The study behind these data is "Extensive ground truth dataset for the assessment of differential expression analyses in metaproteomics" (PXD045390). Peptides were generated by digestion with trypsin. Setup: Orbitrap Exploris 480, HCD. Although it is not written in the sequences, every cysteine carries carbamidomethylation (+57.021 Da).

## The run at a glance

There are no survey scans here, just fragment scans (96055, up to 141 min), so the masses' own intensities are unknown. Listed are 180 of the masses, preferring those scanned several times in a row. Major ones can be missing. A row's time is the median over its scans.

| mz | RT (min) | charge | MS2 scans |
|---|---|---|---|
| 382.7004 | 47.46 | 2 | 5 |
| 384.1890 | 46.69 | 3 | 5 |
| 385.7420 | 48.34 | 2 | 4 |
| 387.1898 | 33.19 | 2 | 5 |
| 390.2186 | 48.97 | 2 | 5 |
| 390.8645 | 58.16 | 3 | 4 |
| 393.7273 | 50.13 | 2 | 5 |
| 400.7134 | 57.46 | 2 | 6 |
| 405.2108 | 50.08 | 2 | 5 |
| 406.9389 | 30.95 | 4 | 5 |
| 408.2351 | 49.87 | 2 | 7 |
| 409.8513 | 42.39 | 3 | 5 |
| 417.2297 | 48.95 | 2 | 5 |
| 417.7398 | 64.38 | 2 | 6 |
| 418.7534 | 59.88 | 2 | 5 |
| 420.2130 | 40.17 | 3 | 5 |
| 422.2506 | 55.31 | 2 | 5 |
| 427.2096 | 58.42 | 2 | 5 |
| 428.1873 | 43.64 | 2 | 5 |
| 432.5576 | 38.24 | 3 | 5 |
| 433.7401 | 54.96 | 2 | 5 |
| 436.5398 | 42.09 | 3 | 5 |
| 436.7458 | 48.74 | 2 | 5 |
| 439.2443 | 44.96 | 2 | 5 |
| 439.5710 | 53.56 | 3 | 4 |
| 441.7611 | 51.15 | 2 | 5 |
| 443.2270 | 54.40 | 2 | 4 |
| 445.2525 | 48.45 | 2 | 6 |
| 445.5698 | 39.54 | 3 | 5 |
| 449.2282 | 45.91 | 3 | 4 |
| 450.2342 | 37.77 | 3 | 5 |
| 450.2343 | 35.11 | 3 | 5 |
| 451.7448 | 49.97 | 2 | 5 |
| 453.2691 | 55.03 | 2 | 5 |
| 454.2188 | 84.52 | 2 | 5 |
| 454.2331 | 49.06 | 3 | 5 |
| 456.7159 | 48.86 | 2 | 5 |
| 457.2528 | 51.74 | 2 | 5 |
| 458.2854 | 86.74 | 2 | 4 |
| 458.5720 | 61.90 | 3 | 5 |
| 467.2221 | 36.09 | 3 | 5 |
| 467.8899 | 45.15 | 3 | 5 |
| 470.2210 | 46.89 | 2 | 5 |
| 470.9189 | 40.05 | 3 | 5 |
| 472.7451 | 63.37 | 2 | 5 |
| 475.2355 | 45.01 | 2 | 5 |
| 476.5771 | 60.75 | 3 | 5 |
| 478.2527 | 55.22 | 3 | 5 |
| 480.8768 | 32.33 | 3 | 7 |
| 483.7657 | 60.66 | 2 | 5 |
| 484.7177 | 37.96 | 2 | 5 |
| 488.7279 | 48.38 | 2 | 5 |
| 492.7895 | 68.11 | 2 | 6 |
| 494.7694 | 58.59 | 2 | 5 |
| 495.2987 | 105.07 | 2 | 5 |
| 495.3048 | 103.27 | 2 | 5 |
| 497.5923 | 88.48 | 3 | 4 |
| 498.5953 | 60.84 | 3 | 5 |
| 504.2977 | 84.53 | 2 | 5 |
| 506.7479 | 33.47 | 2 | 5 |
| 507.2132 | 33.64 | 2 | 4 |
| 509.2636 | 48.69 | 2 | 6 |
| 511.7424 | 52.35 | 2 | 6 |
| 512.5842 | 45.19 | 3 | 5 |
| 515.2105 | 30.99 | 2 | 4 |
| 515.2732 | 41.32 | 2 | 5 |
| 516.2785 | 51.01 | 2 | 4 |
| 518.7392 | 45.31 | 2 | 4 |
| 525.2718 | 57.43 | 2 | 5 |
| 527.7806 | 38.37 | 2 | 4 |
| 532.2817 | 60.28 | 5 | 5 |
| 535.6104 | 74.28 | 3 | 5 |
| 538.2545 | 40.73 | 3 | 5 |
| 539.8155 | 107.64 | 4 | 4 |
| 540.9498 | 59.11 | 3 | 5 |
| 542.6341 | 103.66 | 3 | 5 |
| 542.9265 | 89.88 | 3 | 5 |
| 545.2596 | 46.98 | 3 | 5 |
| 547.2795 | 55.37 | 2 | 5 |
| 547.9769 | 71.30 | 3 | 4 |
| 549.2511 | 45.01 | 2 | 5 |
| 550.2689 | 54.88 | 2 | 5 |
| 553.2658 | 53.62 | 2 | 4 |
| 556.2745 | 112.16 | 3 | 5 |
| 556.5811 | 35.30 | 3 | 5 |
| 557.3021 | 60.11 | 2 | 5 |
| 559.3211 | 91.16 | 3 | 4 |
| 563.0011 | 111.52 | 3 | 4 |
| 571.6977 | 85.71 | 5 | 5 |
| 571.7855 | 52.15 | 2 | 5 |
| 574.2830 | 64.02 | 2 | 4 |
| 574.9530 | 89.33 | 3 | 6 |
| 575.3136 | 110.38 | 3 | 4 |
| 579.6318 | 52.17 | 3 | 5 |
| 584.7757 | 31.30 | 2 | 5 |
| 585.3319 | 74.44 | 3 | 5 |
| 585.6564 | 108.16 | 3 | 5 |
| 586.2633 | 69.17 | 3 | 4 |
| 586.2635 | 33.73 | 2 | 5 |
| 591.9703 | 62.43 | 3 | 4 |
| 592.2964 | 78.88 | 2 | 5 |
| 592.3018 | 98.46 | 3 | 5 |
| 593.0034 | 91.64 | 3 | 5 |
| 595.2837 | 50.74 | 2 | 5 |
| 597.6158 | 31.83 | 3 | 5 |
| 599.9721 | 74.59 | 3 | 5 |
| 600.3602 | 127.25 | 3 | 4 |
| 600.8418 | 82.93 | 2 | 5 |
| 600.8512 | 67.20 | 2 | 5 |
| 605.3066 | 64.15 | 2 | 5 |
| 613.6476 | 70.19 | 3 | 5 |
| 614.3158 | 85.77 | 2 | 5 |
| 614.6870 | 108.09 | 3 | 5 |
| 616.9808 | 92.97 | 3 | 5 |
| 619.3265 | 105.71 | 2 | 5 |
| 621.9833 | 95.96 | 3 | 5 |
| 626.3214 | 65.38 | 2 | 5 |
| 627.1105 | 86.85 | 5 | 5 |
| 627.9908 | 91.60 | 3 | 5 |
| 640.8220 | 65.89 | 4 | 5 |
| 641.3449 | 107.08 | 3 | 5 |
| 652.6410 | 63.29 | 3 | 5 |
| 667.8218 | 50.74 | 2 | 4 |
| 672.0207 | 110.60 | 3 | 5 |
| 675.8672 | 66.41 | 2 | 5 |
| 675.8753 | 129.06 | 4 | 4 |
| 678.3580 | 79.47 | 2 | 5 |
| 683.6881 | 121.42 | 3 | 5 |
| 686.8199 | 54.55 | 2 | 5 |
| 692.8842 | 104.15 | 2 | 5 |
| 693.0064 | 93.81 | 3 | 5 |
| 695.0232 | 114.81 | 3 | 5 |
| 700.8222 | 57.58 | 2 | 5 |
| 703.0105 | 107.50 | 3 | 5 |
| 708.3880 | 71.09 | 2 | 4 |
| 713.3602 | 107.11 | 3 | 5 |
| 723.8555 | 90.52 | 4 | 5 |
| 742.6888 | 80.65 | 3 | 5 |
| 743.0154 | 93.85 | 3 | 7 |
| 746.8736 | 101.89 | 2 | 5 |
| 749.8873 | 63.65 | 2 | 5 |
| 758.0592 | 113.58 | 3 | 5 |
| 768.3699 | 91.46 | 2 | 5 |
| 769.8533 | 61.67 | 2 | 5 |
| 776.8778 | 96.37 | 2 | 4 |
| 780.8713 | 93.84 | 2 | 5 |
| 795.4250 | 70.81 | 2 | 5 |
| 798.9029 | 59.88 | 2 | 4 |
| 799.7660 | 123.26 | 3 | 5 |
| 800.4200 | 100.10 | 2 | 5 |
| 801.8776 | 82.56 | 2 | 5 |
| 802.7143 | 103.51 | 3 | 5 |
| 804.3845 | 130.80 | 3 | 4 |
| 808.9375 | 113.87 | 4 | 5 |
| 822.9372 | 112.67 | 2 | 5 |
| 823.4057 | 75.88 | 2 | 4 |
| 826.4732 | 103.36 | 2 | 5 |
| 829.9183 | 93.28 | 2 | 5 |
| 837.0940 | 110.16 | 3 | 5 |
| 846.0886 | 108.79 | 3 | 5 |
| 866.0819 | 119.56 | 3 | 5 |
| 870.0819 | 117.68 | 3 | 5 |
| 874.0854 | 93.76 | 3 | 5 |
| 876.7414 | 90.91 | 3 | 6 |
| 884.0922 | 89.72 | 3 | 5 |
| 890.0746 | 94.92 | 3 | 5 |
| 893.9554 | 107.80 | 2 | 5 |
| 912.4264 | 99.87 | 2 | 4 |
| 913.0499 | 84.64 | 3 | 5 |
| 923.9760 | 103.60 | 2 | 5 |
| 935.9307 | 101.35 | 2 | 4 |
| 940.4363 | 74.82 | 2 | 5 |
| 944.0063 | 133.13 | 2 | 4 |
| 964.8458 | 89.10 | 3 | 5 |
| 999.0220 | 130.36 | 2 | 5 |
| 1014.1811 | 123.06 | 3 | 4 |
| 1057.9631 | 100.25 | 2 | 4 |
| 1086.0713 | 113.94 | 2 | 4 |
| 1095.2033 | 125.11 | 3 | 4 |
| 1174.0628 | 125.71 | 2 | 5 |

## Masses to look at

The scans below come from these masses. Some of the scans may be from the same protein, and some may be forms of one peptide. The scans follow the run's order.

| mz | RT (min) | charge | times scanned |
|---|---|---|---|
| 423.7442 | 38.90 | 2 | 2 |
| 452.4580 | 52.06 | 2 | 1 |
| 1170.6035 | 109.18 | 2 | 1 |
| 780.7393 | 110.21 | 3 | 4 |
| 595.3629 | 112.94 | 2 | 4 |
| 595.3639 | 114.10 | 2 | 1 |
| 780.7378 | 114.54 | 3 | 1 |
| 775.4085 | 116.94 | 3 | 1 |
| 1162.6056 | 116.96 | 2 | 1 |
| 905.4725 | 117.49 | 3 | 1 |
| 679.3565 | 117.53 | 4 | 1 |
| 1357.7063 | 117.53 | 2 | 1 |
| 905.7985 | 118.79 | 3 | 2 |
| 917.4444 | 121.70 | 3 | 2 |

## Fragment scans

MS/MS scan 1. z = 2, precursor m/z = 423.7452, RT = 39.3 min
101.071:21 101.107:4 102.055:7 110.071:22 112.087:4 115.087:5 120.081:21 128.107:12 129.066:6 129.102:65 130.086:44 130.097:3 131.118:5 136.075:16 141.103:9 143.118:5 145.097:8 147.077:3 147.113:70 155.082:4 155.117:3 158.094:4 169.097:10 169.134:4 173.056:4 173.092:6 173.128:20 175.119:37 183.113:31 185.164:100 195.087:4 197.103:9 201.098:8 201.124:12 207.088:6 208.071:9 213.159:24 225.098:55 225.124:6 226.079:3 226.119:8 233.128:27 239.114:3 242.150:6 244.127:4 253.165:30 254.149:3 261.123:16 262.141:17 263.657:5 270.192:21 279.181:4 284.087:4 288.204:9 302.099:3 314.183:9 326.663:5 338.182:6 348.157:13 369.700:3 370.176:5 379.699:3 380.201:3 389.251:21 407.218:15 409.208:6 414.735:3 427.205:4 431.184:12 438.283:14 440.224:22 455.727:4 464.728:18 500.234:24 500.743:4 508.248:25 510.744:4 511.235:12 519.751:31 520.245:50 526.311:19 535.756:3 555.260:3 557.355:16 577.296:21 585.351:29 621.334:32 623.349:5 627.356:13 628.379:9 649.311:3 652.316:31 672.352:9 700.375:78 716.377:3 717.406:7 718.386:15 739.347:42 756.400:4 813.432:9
Best candidate: LRPAFDK 0.90
Peak assignments: {"101.107": "immonium K", "112.087": "immonium R-NH3", "120.081": "immonium F", "129.102": "y1-H2O", "130.086": "y1-NH3", "147.113": "y1", "244.127": "y2-H2O", "253.165": "b2-NH3", "262.141": "y2", "270.192": "b2", "409.208": "y3", "414.735": "p-H2O^2", "438.283": "b4", "557.355": "a5", "577.296": "y5", "585.351": "b5", "700.375": "b6", "716.377": "y6-NH3"}
Looks chimeric with: VTAPYSPQHDR [z=3] - y1 175.119, b2 201.124, y3 427.205, y4 555.260, y5 652.316, y6 739.347

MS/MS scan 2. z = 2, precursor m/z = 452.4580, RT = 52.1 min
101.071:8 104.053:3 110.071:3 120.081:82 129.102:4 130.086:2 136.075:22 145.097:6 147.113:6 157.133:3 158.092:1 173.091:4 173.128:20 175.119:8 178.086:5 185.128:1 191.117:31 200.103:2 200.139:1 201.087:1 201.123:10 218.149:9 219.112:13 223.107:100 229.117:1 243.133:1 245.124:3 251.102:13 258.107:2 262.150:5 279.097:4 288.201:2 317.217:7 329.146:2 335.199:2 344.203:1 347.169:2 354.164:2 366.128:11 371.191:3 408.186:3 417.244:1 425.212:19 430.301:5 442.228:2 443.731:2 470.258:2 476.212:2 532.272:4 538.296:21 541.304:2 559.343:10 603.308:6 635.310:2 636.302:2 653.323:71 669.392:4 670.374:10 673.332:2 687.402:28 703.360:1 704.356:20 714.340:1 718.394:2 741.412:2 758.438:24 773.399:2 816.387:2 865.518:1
Best candidate: no reliable match
Seems to contain ions of: FAQEIVAK [z=2] - y1 147.113, y2 218.149, b2 219.112, y3 317.217, b3 347.169, y4 430.301, b4 476.212, y5 559.343, y6 687.402, y7 758.438

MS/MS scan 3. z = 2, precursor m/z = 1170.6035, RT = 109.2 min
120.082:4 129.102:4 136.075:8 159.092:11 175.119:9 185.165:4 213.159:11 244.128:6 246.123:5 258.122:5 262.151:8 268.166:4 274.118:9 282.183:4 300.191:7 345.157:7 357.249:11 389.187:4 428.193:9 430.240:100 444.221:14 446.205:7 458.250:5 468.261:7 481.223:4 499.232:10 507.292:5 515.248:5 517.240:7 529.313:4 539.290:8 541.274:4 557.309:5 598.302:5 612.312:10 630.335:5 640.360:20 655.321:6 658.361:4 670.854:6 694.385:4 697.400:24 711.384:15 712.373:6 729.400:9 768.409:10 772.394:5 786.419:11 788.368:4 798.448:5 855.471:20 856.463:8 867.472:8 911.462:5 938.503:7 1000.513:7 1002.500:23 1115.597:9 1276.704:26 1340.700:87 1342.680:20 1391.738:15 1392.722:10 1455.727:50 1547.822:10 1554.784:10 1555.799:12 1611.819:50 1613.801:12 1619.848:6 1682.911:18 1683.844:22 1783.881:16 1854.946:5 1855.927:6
Best candidate: IVSWATAGVDPQIM[+15.9949]GTGPIPASR 0.99
Peak assignments: {"159.092": "immonium W", "175.119": "y1", "185.165": "a2", "213.159": "b2", "244.128": "int. ATA", "246.123": "int. SW-CO", "258.122": "int. WA", "262.151": "y2", "268.166": "int. GPI", "274.118": "int. SW", "282.183": "b3-H2O", "300.191": "b3", "345.157": "int. SWA", "389.187": "int. QIM[+15.9949]", "430.240": "y4", "446.205": "int. SWAT", "468.261": "b4-H2O", "529.313": "a5", "539.290": "b5-H2O", "557.309": "b5", "658.361": "b6", "670.854": "y13^2", "697.400": "y7", "711.384": "b7-H2O", "729.400": "b7", "768.409": "b8-H2O", "786.419": "b8", "798.448": "y8", "855.471": "y9", "867.472": "b9-H2O", "938.503": "y10-CH4SO", "1000.513": "b10", "1002.500": "y10", "1115.597": "y11", "1276.704": "y13-CH4SO", "1340.700": "y13", "1391.738": "y14-CH4SO", "1455.727": "y14", "1547.822": "y16-CH4SO", "1554.784": "y15", "1555.799": "y15 M+1", "1611.819": "y16", "1783.881": "y18", "1854.946": "y19"}

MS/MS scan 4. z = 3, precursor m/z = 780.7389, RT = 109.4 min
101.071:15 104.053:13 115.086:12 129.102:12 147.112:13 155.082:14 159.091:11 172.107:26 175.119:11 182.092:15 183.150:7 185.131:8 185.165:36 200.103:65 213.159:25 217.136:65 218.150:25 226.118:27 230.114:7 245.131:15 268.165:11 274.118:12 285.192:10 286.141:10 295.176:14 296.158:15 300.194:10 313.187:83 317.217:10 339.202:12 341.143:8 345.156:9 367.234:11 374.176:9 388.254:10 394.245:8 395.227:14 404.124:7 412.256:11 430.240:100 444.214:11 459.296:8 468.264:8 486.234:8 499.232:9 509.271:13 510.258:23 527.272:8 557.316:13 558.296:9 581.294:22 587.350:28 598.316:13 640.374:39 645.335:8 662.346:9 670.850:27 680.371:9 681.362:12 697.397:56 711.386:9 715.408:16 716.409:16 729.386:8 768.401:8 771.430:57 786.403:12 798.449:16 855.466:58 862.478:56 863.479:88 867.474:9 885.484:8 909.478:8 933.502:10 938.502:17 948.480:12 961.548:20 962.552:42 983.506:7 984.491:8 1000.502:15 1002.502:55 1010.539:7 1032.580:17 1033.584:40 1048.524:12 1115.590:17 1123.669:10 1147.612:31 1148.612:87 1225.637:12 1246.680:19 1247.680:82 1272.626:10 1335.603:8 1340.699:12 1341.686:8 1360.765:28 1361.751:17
The same neutral mass as scan 3, in a different charge state and at about the same time. Recurring here: that scan's y4, y7, y8, y9, y10, y11, y13 and y13^2.
Best candidate: IVSWATAGVDPQIM[+15.9949]GTGPIPASR 0.99
Peak assignments: {"101.071": "immonium Q", "104.053": "immonium M", "159.091": "immonium W", "175.119": "y1", "185.165": "a2", "213.159": "b2", "230.114": "int. TAG", "268.165": "int. GPI", "300.194": "b3", "339.202": "int. PQI", "341.143": "int. DPQ", "345.156": "int. SWA", "430.240": "y4", "468.264": "b4-H2O", "486.234": "int. PQIM[+15.9949]", "557.316": "b5", "558.296": "y11^2", "640.374": "y6", "662.346": "y13-NH3^2", "670.850": "y13^2", "680.371": "y7-NH3", "697.397": "y7", "711.386": "b7-H2O", "729.386": "b7", "768.401": "b8-H2O", "786.403": "b8", "798.449": "y8", "855.466": "y9", "867.474": "b9-H2O", "885.484": "b9", "938.502": "y10-CH4SO", "984.491": "y10-H2O", "1000.502": "b10", "1002.502": "y10", "1115.590": "y11", "1225.637": "b12", "1340.699": "y13"}
Looks chimeric with: QAIVDAVFQGAAAVAK [z=2] - y1 147.112, b2 200.103, y2 218.150, b3 313.187, y3 317.217, y4 388.254, b4 412.256, y7 587.350, b6 598.316, y8 715.408, y9 862.478, y10 961.548, y11 1032.580, y12 1147.612, y13 1246.680

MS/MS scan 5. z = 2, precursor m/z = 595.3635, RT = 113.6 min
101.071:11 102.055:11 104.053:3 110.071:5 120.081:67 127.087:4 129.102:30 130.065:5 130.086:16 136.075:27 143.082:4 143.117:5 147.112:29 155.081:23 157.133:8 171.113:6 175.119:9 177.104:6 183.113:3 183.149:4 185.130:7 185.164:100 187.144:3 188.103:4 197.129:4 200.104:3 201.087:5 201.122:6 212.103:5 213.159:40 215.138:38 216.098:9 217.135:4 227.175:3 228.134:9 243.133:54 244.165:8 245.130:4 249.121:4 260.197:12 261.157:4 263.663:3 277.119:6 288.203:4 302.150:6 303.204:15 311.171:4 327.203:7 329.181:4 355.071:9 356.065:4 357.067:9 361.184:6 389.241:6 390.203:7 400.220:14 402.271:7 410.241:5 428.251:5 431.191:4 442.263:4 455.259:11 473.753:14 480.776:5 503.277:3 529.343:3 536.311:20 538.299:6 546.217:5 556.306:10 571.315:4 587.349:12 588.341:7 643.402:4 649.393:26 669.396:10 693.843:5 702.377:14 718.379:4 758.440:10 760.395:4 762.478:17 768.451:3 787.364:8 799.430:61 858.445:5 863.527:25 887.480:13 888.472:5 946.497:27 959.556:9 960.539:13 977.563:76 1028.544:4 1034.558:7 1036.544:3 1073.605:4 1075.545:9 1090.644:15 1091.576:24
Best candidate: VLNTLLFELK 0.99
Peak assignments: {"102.055": "immonium E", "120.081": "immonium F", "129.102": "y1-H2O", "130.086": "y1-NH3", "147.112": "y1", "185.164": "a2", "187.144": "int. TL-CO", "188.103": "int. NT-CO", "197.129": "int. TL-H2O", "213.159": "b2", "215.138": "int. TL", "216.098": "int. NT", "227.175": "int. LL", "228.134": "int. LN", "260.197": "y2", "277.119": "int. FE", "311.171": "int. LNT-H2O", "327.203": "b3", "329.181": "int. LNT", "389.241": "y3", "410.241": "b4-H2O", "428.251": "b4", "480.776": "y8-NH3^2", "536.311": "y4", "649.393": "y5", "762.478": "y6", "863.527": "y7", "959.556": "y8-H2O", "960.539": "y8-NH3", "977.563": "y8", "1090.644": "y9"}
Looks chimeric with: LEFPDLLGER [z=2] - y1 175.119, b2 243.133, y3 361.184, b3 390.203, y5 587.349, y6 702.377, y7 799.430, y8 946.497, y9 1075.545

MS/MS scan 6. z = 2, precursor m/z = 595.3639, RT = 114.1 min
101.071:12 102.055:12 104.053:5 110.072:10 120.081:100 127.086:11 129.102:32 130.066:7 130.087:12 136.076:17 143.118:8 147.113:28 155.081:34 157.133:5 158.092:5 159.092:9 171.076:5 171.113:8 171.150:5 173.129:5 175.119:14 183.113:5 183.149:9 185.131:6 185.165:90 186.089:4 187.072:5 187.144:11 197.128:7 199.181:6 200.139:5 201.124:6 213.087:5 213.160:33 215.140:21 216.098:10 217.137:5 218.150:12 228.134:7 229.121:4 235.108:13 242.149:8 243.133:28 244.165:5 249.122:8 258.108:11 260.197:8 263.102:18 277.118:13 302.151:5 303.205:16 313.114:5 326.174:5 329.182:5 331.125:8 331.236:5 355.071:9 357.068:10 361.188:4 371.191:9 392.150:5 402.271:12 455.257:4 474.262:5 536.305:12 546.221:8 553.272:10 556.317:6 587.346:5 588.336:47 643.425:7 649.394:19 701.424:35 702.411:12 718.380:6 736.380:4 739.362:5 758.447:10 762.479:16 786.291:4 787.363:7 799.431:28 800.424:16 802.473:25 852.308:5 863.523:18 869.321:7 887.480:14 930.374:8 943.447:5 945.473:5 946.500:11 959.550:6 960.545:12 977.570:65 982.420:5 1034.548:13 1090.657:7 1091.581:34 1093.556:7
Same precursor as scan 5. Shared peaks include that scan's y1, y2, y4, y5, y6, y7, y8 and y9.
Best candidate: VLNTLLFELK 0.99
Peak assignments: {"102.055": "immonium E", "120.081": "immonium F", "129.102": "y1-H2O", "130.087": "y1-NH3", "147.113": "y1", "185.165": "a2", "213.160": "b2", "260.197": "y2", "329.182": "int. LNT", "536.305": "y4", "649.394": "y5", "762.479": "y6", "863.523": "y7", "959.550": "y8-H2O", "960.545": "y8-NH3", "977.570": "y8", "1090.657": "y9"}
Looks chimeric with: FDFEESNLTLGEAIAK [z=3] - y2 218.150, b2 263.102, y3 331.236, y4 402.271, y6 588.336, y7 701.424, y8 802.473, b8 982.420

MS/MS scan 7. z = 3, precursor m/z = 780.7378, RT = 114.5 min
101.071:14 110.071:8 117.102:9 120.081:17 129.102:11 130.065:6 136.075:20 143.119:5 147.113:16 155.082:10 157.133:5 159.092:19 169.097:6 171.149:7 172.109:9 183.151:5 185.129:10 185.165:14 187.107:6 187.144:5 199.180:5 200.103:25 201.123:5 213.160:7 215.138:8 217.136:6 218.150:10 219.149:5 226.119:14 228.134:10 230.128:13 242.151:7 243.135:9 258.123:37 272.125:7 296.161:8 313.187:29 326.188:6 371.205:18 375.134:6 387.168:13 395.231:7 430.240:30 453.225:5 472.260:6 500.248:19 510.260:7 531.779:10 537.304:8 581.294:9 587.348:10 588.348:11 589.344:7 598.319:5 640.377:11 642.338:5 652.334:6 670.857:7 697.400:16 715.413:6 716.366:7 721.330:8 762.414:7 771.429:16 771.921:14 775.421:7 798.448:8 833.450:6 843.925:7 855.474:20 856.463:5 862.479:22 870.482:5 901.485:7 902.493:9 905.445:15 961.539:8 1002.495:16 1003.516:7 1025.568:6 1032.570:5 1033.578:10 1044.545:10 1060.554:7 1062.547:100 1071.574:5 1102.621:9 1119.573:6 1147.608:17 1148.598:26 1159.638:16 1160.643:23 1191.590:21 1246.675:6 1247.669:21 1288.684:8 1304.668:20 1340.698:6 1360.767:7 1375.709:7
Same neutral mass as scan 3, in a different charge state, but 5 min later. Recurring here: that scan's b2, y4, y7, y8, y9, y10, y13 and y13^2.
Best candidate: IVSWATAGVDPQIM[+15.9949]GTGPIPASR 0.90
Peak assignments: {"101.071": "immonium Q", "159.092": "immonium W", "185.165": "a2", "213.160": "b2", "430.240": "y4", "640.377": "y6", "670.857": "y13^2", "697.400": "y7", "798.448": "y8", "855.474": "y9", "1002.495": "y10", "1340.698": "y13"}
Looks chimeric with: WALEPAEIDGVSFK [z=2] - y1 147.113, b2 258.123, b3 371.205, b4 500.248, y5 537.304, y6 652.334, y10 1062.547, y11 1191.590, y12 1304.668, y13 1375.709

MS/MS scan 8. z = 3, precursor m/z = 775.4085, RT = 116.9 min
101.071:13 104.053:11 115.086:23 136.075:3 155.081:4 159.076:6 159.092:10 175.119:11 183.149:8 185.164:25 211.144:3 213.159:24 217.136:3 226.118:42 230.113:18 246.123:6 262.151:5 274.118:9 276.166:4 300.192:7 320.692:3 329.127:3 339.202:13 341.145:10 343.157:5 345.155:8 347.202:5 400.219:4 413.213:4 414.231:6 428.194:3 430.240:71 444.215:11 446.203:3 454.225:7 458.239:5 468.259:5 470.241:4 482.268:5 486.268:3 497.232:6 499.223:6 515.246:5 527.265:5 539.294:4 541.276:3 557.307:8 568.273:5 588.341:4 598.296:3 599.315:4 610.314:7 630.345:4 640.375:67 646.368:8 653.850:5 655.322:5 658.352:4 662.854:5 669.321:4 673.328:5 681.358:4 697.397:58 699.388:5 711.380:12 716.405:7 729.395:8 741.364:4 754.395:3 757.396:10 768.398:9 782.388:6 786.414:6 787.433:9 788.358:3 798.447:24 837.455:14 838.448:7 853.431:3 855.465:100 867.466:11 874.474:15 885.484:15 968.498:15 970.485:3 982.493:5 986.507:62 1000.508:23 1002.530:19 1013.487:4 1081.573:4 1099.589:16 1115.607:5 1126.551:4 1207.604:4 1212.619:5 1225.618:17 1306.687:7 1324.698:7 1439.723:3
Relative to scan 7, the neutral mass is about 15.99 Da lighter. The peaks in common include scan 7's b2, y4, y6, y7, y8 and y9. Shifted by that mass, divided by the ion's charge: scan 7's y10 to 986.507, y13 to 1324.698, y13^2 to 662.854.
Best candidate: IVSWATAGVDPQIMGTGPIPASR 0.99
Peak assignments: {"101.071": "immonium Q", "104.053": "immonium M", "155.081": "int. GP", "159.076": "int. GT", "159.092": "immonium W", "175.119": "y1", "183.149": "int. PI-CO", "185.164": "a2", "211.144": "int. PI", "213.159": "b2", "226.118": "int. PQ", "230.113": "int. TAG", "246.123": "int. SW-CO", "262.151": "y2", "274.118": "int. SW", "300.192": "b3", "320.692": "y6^2", "339.202": "int. PQI", "341.145": "int. DPQ", "345.155": "int. SWA", "413.213": "y4-NH3", "430.240": "y4", "446.203": "int. SWAT", "454.225": "int. DPQI", "468.259": "b4-H2O", "470.241": "int. PQIM", "486.268": "b4", "527.265": "int. PQIMG", "539.294": "b5-H2O", "557.307": "b5", "640.375": "y6", "653.850": "y13-H2O^2", "658.352": "b6", "662.854": "y13^2", "697.397": "y7", "711.380": "b7-H2O", "729.395": "b7", "768.398": "b8-H2O", "786.414": "b8", "798.447": "y8", "837.455": "y9-H2O", "838.448": "y9-NH3", "855.465": "y9", "867.466": "b9-H2O", "885.484": "b9", "968.498": "y10-H2O", "982.493": "b10-H2O", "986.507": "y10", "1000.508": "b10", "1081.573": "y11-H2O", "1099.589": "y11", "1207.604": "b12-H2O", "1225.618": "b12", "1306.687": "y13-H2O", "1324.698": "y13", "1439.723": "y14"}

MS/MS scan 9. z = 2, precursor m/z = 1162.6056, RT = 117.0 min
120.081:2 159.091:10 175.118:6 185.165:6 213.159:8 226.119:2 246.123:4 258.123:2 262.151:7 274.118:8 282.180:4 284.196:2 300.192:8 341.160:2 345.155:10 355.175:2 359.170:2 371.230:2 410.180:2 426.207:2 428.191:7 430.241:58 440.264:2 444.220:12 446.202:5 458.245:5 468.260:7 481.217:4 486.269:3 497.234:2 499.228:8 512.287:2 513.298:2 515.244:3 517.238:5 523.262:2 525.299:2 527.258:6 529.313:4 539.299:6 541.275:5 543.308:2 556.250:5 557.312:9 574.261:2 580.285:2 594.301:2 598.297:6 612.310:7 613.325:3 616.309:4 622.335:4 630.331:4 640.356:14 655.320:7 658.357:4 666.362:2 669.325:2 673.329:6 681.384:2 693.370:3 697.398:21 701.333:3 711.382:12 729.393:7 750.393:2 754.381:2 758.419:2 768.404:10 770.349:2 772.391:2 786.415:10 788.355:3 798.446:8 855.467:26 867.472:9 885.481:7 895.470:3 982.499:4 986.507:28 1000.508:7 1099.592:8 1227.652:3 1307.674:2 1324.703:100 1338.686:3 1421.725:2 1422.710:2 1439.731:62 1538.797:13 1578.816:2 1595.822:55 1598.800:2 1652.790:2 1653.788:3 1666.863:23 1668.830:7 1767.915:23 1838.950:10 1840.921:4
Same neutral mass as scan 8, at another charge and at about the same time. Shared peaks include scan 8's y4, y7, y8, y9, y10, y11, y13 and y14.
Best candidate: IVSWATAGVDPQIMGTGPIPASR 0.99
Peak assignments: {"159.091": "immonium W", "175.118": "y1", "185.165": "a2", "213.159": "b2", "226.119": "int. PQ", "246.123": "int. SW-CO", "258.123": "int. WA", "262.151": "y2", "274.118": "int. SW", "282.180": "b3-H2O", "300.192": "b3", "341.160": "int. WAT-H2O", "345.155": "int. SWA", "359.170": "int. WAT", "430.241": "y4", "444.220": "int. VSWA", "446.202": "int. SWAT", "468.260": "b4-H2O", "486.269": "b4", "529.313": "a5", "539.299": "b5-H2O", "557.312": "b5", "658.357": "b6", "697.398": "y7", "711.382": "b7-H2O", "729.393": "b7", "758.419": "a8", "768.404": "b8-H2O", "786.415": "b8", "798.446": "y8", "855.467": "y9", "867.472": "b9-H2O", "885.481": "b9", "982.499": "b10-H2O", "986.507": "y10", "1000.508": "b10", "1099.592": "y11", "1227.652": "y12", "1307.674": "y13-NH3", "1324.703": "y13", "1421.725": "y14-H2O", "1422.710": "y14-NH3", "1439.731": "y14", "1538.797": "y15", "1595.822": "y16", "1666.863": "y17", "1767.915": "y18", "1838.950": "y19"}

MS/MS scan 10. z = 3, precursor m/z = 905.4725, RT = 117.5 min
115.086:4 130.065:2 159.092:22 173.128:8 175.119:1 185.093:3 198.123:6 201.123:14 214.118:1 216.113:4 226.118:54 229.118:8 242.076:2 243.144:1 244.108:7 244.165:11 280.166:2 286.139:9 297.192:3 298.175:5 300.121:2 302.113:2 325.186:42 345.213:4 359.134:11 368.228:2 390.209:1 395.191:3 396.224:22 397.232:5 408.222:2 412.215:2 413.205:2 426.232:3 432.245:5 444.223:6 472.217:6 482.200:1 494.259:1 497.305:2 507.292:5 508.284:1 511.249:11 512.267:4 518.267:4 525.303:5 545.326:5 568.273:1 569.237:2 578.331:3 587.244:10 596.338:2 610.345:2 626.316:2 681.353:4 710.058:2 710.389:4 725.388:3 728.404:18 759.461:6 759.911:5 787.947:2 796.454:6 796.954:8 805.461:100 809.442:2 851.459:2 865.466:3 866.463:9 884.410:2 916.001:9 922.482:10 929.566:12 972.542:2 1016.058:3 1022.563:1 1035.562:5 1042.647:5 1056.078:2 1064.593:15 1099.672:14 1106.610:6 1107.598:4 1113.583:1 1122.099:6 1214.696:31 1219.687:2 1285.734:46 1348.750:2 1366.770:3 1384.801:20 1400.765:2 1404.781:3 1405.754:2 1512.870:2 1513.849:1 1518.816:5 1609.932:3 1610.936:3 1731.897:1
Best candidate: DLGWDPSIVNVNGGAIAIGHPIGASGAR 0.99
Peak assignments: {"159.092": "immonium W", "175.119": "y1", "201.123": "a2", "229.118": "b2", "286.139": "b3", "300.121": "int. DPS", "359.134": "int. GWD", "390.209": "y4", "413.205": "int. DPSI", "444.223": "y5-NH3", "472.217": "b4", "518.267": "y6", "569.237": "b5-H2O", "587.244": "b5", "610.345": "y13^2", "710.389": "y8-H2O", "728.404": "y8", "759.911": "y17^2", "809.442": "y18^2", "865.466": "y9", "866.463": "y19^2", "884.410": "b8", "916.001": "y20^2", "922.482": "y10", "972.542": "y21^2", "1016.058": "y22^2", "1035.562": "y11", "1056.078": "y23-NH3^2", "1064.593": "y23^2", "1106.610": "y12", "1113.583": "y24-NH3^2", "1122.099": "y24^2", "1219.687": "y13", "1404.781": "y16", "1518.816": "y17"}
Looks chimeric with: SIPQVANGLGITILSTPK [z=2] - y2 244.165, b3 298.175, y3 345.213, b4 426.232, y4 432.245, b5 525.303, y5 545.326, b6 596.338, y7 759.461, y9 929.566, y10 1042.647, y11 1099.672

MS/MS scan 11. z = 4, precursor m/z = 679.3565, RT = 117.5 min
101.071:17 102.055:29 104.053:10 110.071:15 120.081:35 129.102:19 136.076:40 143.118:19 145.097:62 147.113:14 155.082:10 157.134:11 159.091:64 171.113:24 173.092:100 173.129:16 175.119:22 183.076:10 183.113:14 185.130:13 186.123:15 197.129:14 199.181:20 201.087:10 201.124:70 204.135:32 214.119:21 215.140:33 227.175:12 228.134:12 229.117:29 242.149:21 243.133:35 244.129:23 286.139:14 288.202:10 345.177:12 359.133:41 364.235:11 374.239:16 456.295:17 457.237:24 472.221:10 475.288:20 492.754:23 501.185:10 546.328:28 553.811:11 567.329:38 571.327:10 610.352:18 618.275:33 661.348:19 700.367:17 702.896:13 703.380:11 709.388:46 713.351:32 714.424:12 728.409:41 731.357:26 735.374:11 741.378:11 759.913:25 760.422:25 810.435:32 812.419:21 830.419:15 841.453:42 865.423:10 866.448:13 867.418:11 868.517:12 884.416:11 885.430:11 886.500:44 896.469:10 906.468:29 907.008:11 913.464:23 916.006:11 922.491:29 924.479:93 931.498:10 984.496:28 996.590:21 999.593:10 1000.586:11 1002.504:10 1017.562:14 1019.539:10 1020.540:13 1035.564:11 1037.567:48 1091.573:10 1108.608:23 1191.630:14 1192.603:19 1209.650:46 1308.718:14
Same neutral mass as scan 10, at another charge and at about the same time. The peaks in common include scan 10's b8, y1, y8, y10, y11, y13^2, y17^2 and y20^2.
Best candidate: DLGWDPSIVNVNGGAIAIGHPIGASGAR 0.90
Peak assignments: {"110.071": "immonium H", "159.091": "immonium W", "175.119": "y1", "201.124": "a2", "229.117": "b2", "286.139": "b3", "472.221": "b4", "553.811": "y12^2", "610.352": "y13^2", "702.896": "y16^2", "728.409": "y8", "759.913": "y17^2", "760.422": "y17^2 M+1", "810.435": "y25^3", "884.416": "b8", "907.008": "y20-H2O^2", "916.006": "y20^2", "922.491": "y10", "1017.562": "y11-H2O", "1035.564": "y11"}

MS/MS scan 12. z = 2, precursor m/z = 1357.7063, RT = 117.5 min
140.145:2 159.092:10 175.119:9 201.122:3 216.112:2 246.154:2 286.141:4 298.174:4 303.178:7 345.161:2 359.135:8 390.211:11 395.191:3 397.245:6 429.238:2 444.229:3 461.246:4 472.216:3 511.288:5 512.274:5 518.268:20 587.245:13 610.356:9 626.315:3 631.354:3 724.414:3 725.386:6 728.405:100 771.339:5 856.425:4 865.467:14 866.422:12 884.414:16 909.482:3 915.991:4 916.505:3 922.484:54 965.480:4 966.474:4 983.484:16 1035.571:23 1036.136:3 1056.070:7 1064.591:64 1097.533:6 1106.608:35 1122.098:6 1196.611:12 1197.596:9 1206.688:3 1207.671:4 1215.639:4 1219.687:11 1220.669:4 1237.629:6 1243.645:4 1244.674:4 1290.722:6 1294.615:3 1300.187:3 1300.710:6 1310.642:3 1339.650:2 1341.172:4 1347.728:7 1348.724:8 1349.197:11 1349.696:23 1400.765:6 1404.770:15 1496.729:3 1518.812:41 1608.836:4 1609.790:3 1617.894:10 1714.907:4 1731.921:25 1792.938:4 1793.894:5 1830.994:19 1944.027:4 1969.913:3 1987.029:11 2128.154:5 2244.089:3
The same neutral mass as scan 11, at another charge and at about the same time. The peaks in common include scan 11's b3, b4, b8, y1, y8, y10, y11 and y20^2.
Best candidate: DLGWDPSIVNVNGGAIAIGHPIGASGAR 0.99
Peak assignments: {"159.092": "immonium W", "175.119": "y1", "201.122": "a2", "246.154": "y2", "286.141": "b3", "298.174": "int. PSI", "303.178": "y3", "359.135": "int. GWD", "390.211": "y4", "397.245": "int. PSIV", "461.246": "y5", "472.216": "b4", "511.288": "int. PSIVN", "518.268": "y6", "587.245": "b5", "610.356": "int. PSIVNV", "631.354": "y7", "728.405": "y8", "771.339": "b7", "856.425": "a8", "865.467": "y9", "884.414": "b8", "915.991": "y20^2", "922.484": "y10", "965.480": "b9-H2O", "983.484": "b9", "1035.571": "y11", "1056.070": "y23-NH3^2", "1064.591": "y23^2", "1097.533": "b10", "1106.608": "y12", "1122.098": "y24^2", "1196.611": "b11", "1197.596": "b25-H2O^2", "1219.687": "y13", "1243.645": "y26^2", "1290.722": "y14", "1300.187": "y27^2", "1310.642": "b12", "1347.728": "y15", "1348.724": "p-H2O^2", "1349.197": "p-NH3^2", "1349.696": "p-NH3^2 M+1", "1404.770": "y16", "1518.812": "y17", "1617.894": "y18", "1714.907": "y19-NH3", "1731.921": "y19", "1792.938": "b18", "1830.994": "y20", "1987.029": "b20", "2128.154": "y23"}

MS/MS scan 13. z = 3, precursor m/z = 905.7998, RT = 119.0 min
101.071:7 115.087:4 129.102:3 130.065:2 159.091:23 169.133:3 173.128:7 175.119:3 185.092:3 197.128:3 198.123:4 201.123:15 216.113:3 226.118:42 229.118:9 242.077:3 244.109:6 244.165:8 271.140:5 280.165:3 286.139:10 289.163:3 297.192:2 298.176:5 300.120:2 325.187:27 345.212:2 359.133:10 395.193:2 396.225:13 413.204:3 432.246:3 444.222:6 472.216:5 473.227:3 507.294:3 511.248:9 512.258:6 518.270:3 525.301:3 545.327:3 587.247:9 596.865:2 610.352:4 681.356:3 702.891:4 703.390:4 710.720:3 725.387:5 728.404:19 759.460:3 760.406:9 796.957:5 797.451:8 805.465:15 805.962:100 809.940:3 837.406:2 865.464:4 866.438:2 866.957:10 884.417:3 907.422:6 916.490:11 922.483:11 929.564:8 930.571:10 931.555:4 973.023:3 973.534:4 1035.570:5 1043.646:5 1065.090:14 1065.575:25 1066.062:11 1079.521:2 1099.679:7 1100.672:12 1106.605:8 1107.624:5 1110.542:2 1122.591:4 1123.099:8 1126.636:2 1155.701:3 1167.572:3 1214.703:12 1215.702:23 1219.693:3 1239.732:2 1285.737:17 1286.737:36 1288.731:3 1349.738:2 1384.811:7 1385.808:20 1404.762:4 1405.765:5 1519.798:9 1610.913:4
Relative to scan 12, the neutral mass is about 0.98 Da heavier. The peaks in common include scan 12's y6, y8, y9, y10, y11, y12, y13 and y16. Moved by the same mass, divided by the ion's charge: that scan's y17 to 1519.798, y20^2 to 916.490, y23^2 to 1065.090, y24^2 to 1122.591.
Best candidate: DLGWDPSIVNVN[+0.9840]GGAIAIGHPIGASGAR 0.95
Peak assignments: {"159.091": "immonium W", "175.119": "y1", "201.123": "a2", "229.118": "b2", "280.165": "int. PSI-H2O", "286.139": "b3", "298.176": "int. PSI", "300.120": "int. DPS", "359.133": "int. GWD", "413.204": "int. DPSI", "444.222": "y5-NH3", "472.216": "b4", "518.270": "y6", "587.247": "b5", "610.352": "y13^2", "702.891": "y16^2", "703.390": "y16^2 M+1", "728.404": "y8", "760.406": "y17^2", "809.940": "y18^2", "865.464": "y9", "866.957": "y19^2", "884.417": "b8", "916.490": "y20^2", "922.483": "y10", "973.023": "y21^2", "1035.570": "y11", "1065.090": "y23^2", "1079.521": "b10-H2O", "1106.605": "y12", "1122.591": "y24^2", "1123.099": "y24^2 M+1", "1219.693": "y13", "1404.762": "y16", "1405.765": "y16 M+1", "1519.798": "y17"}

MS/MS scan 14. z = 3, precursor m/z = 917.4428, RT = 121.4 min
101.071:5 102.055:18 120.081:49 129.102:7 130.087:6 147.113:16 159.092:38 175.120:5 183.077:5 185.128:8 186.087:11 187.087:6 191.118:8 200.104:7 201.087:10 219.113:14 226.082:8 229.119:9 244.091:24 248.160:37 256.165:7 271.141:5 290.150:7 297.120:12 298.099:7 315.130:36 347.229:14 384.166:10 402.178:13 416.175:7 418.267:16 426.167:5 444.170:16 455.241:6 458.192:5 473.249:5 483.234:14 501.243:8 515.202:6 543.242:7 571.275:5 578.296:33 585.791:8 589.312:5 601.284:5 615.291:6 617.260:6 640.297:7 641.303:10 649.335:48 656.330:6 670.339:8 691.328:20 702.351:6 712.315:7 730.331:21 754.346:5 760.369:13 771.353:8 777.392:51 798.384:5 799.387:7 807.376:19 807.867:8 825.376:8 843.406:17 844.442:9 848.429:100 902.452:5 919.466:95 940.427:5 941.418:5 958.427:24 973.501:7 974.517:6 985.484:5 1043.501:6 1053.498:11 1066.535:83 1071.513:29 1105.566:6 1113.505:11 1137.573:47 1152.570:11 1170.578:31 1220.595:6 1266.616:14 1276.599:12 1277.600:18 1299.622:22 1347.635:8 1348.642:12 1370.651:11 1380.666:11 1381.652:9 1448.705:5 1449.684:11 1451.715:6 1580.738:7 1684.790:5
Best candidate: AGWSVNDLDLVEANEAFAAQACAVTK 0.99
Peak assignments: {"101.071": "a2", "102.055": "immonium E", "120.081": "immonium F", "129.102": "y1-H2O", "130.087": "y1-NH3", "147.113": "y1", "159.092": "immonium W", "183.077": "int. EA-H2O", "186.087": "int. AN", "191.118": "int. AF-CO", "200.104": "int. AQ", "201.087": "int. EA", "219.113": "int. AF", "226.082": "int. NE-H2O", "229.119": "int. DL", "244.091": "int. NE", "248.160": "y2", "271.141": "int. AAQ", "290.150": "int. AFA", "297.120": "int. EAN-H2O", "315.130": "int. EAN", "347.229": "y3", "384.166": "b4-H2O", "402.178": "b4", "416.175": "int. SVND", "418.267": "y4", "444.170": "int. EANE", "458.192": "int. NDLD", "473.249": "a5", "483.234": "b5-H2O", "501.243": "b5", "578.296": "y5", "615.291": "b6", "649.335": "y6", "760.369": "y7-NH3", "777.392": "y7", "843.406": "b8", "848.429": "y8", "919.466": "y9", "958.427": "b9", "1053.498": "b10-H2O", "1066.535": "y10", "1071.513": "b10", "1137.573": "y11", "1152.570": "b11-H2O", "1170.578": "b11", "1266.616": "y12", "1299.622": "b12", "1370.651": "b13", "1380.666": "y13", "1580.738": "y15", "1684.790": "b16"}
Looks chimeric with: ALAETAGDMEAAIDWLR [z=2] - y1 175.120, b2 185.128, b3 256.165, y4 589.312, y11 1276.599, y12 1347.635

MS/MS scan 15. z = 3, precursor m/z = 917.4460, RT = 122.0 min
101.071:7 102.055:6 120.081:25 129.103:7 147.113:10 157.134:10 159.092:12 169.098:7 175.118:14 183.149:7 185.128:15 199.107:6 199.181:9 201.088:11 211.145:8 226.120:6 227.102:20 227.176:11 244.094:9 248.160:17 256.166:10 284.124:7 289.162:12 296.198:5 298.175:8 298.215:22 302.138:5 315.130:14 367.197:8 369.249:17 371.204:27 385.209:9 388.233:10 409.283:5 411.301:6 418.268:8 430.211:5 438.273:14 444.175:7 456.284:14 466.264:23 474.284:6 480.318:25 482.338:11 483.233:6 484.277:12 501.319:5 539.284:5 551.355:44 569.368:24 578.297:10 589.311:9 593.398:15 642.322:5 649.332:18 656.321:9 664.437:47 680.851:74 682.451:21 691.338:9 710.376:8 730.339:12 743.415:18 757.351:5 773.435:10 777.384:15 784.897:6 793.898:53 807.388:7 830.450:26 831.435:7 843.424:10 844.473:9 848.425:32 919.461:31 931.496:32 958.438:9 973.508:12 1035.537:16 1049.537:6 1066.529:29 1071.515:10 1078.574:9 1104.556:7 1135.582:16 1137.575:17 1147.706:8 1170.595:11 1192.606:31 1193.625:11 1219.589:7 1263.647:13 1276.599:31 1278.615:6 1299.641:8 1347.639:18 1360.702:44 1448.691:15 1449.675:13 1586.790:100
The same precursor as scan 14. The peaks in common include scan 14's y4, y5, y6, y7, y8, y9, y10 and y11.
Best candidate: AGWSVNDLDLVEANEAFAAQACAVTK 0.99
Peak assignments: {"101.071": "a2", "102.055": "immonium E", "120.081": "immonium F", "129.103": "y1-H2O", "147.113": "y1", "159.092": "immonium W", "248.160": "y2", "418.268": "y4", "483.233": "b5-H2O", "578.297": "y5", "649.332": "y6", "777.384": "y7", "848.425": "y8", "919.461": "y9", "958.438": "b9", "1066.529": "y10", "1071.515": "b10", "1137.575": "y11", "1170.595": "b11", "1299.641": "b12"}
Looks chimeric with: ILAIASIPISSVPEPAGGFTSGNALVNR [z=3] - y1 175.118, b2 227.176, y2 289.162, b3 298.215, y3 388.233, b5 482.338, b6 569.368, b7 682.451, y7 743.415, y8 830.450, y9 931.496, y11 1135.582, y12 1192.606, y13 1263.647, y14 1360.702, y16 1586.790

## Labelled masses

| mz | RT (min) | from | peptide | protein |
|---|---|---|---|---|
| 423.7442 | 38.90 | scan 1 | LRPAFDK | phaA |
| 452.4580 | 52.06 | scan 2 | no label | - |
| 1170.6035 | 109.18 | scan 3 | IVSWATAGVDPQIM[+15.9949]GTGPIPASR | phaA |
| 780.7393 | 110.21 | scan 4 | IVSWATAGVDPQIM[+15.9949]GTGPIPASR | phaA |
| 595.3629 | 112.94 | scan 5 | VLNTLLFELK | phaA |
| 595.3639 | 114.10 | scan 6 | VLNTLLFELK | phaA |
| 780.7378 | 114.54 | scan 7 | IVSWATAGVDPQIM[+15.9949]GTGPIPASR | phaA |
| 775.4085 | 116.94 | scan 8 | IVSWATAGVDPQIMGTGPIPASR | phaA |
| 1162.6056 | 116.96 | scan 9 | IVSWATAGVDPQIMGTGPIPASR | phaA |
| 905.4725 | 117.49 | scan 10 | DLGWDPSIVNVNGGAIAIGHPIGASGAR | phaA |
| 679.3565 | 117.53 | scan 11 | DLGWDPSIVNVNGGAIAIGHPIGASGAR | phaA |
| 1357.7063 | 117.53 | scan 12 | DLGWDPSIVNVNGGAIAIGHPIGASGAR | phaA |
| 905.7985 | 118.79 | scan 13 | DLGWDPSIVNVN[+0.9840]GGAIAIGHPIGASGAR | phaA |
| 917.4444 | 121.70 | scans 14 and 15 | AGWSVNDLDLVEANEAFAAQACAVTK | phaA |

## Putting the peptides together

- Scans 1, 3, 4, 5, 6, 7, 8, 9, 10, 11, 12, 13, 14 and 15: 5 peptides of Beta-ketothiolase (phaA, Q1MAD4, Rhizobium johnstonii). These scans cover residues 232-238, 276-298 and 304-367 of its 393 residues.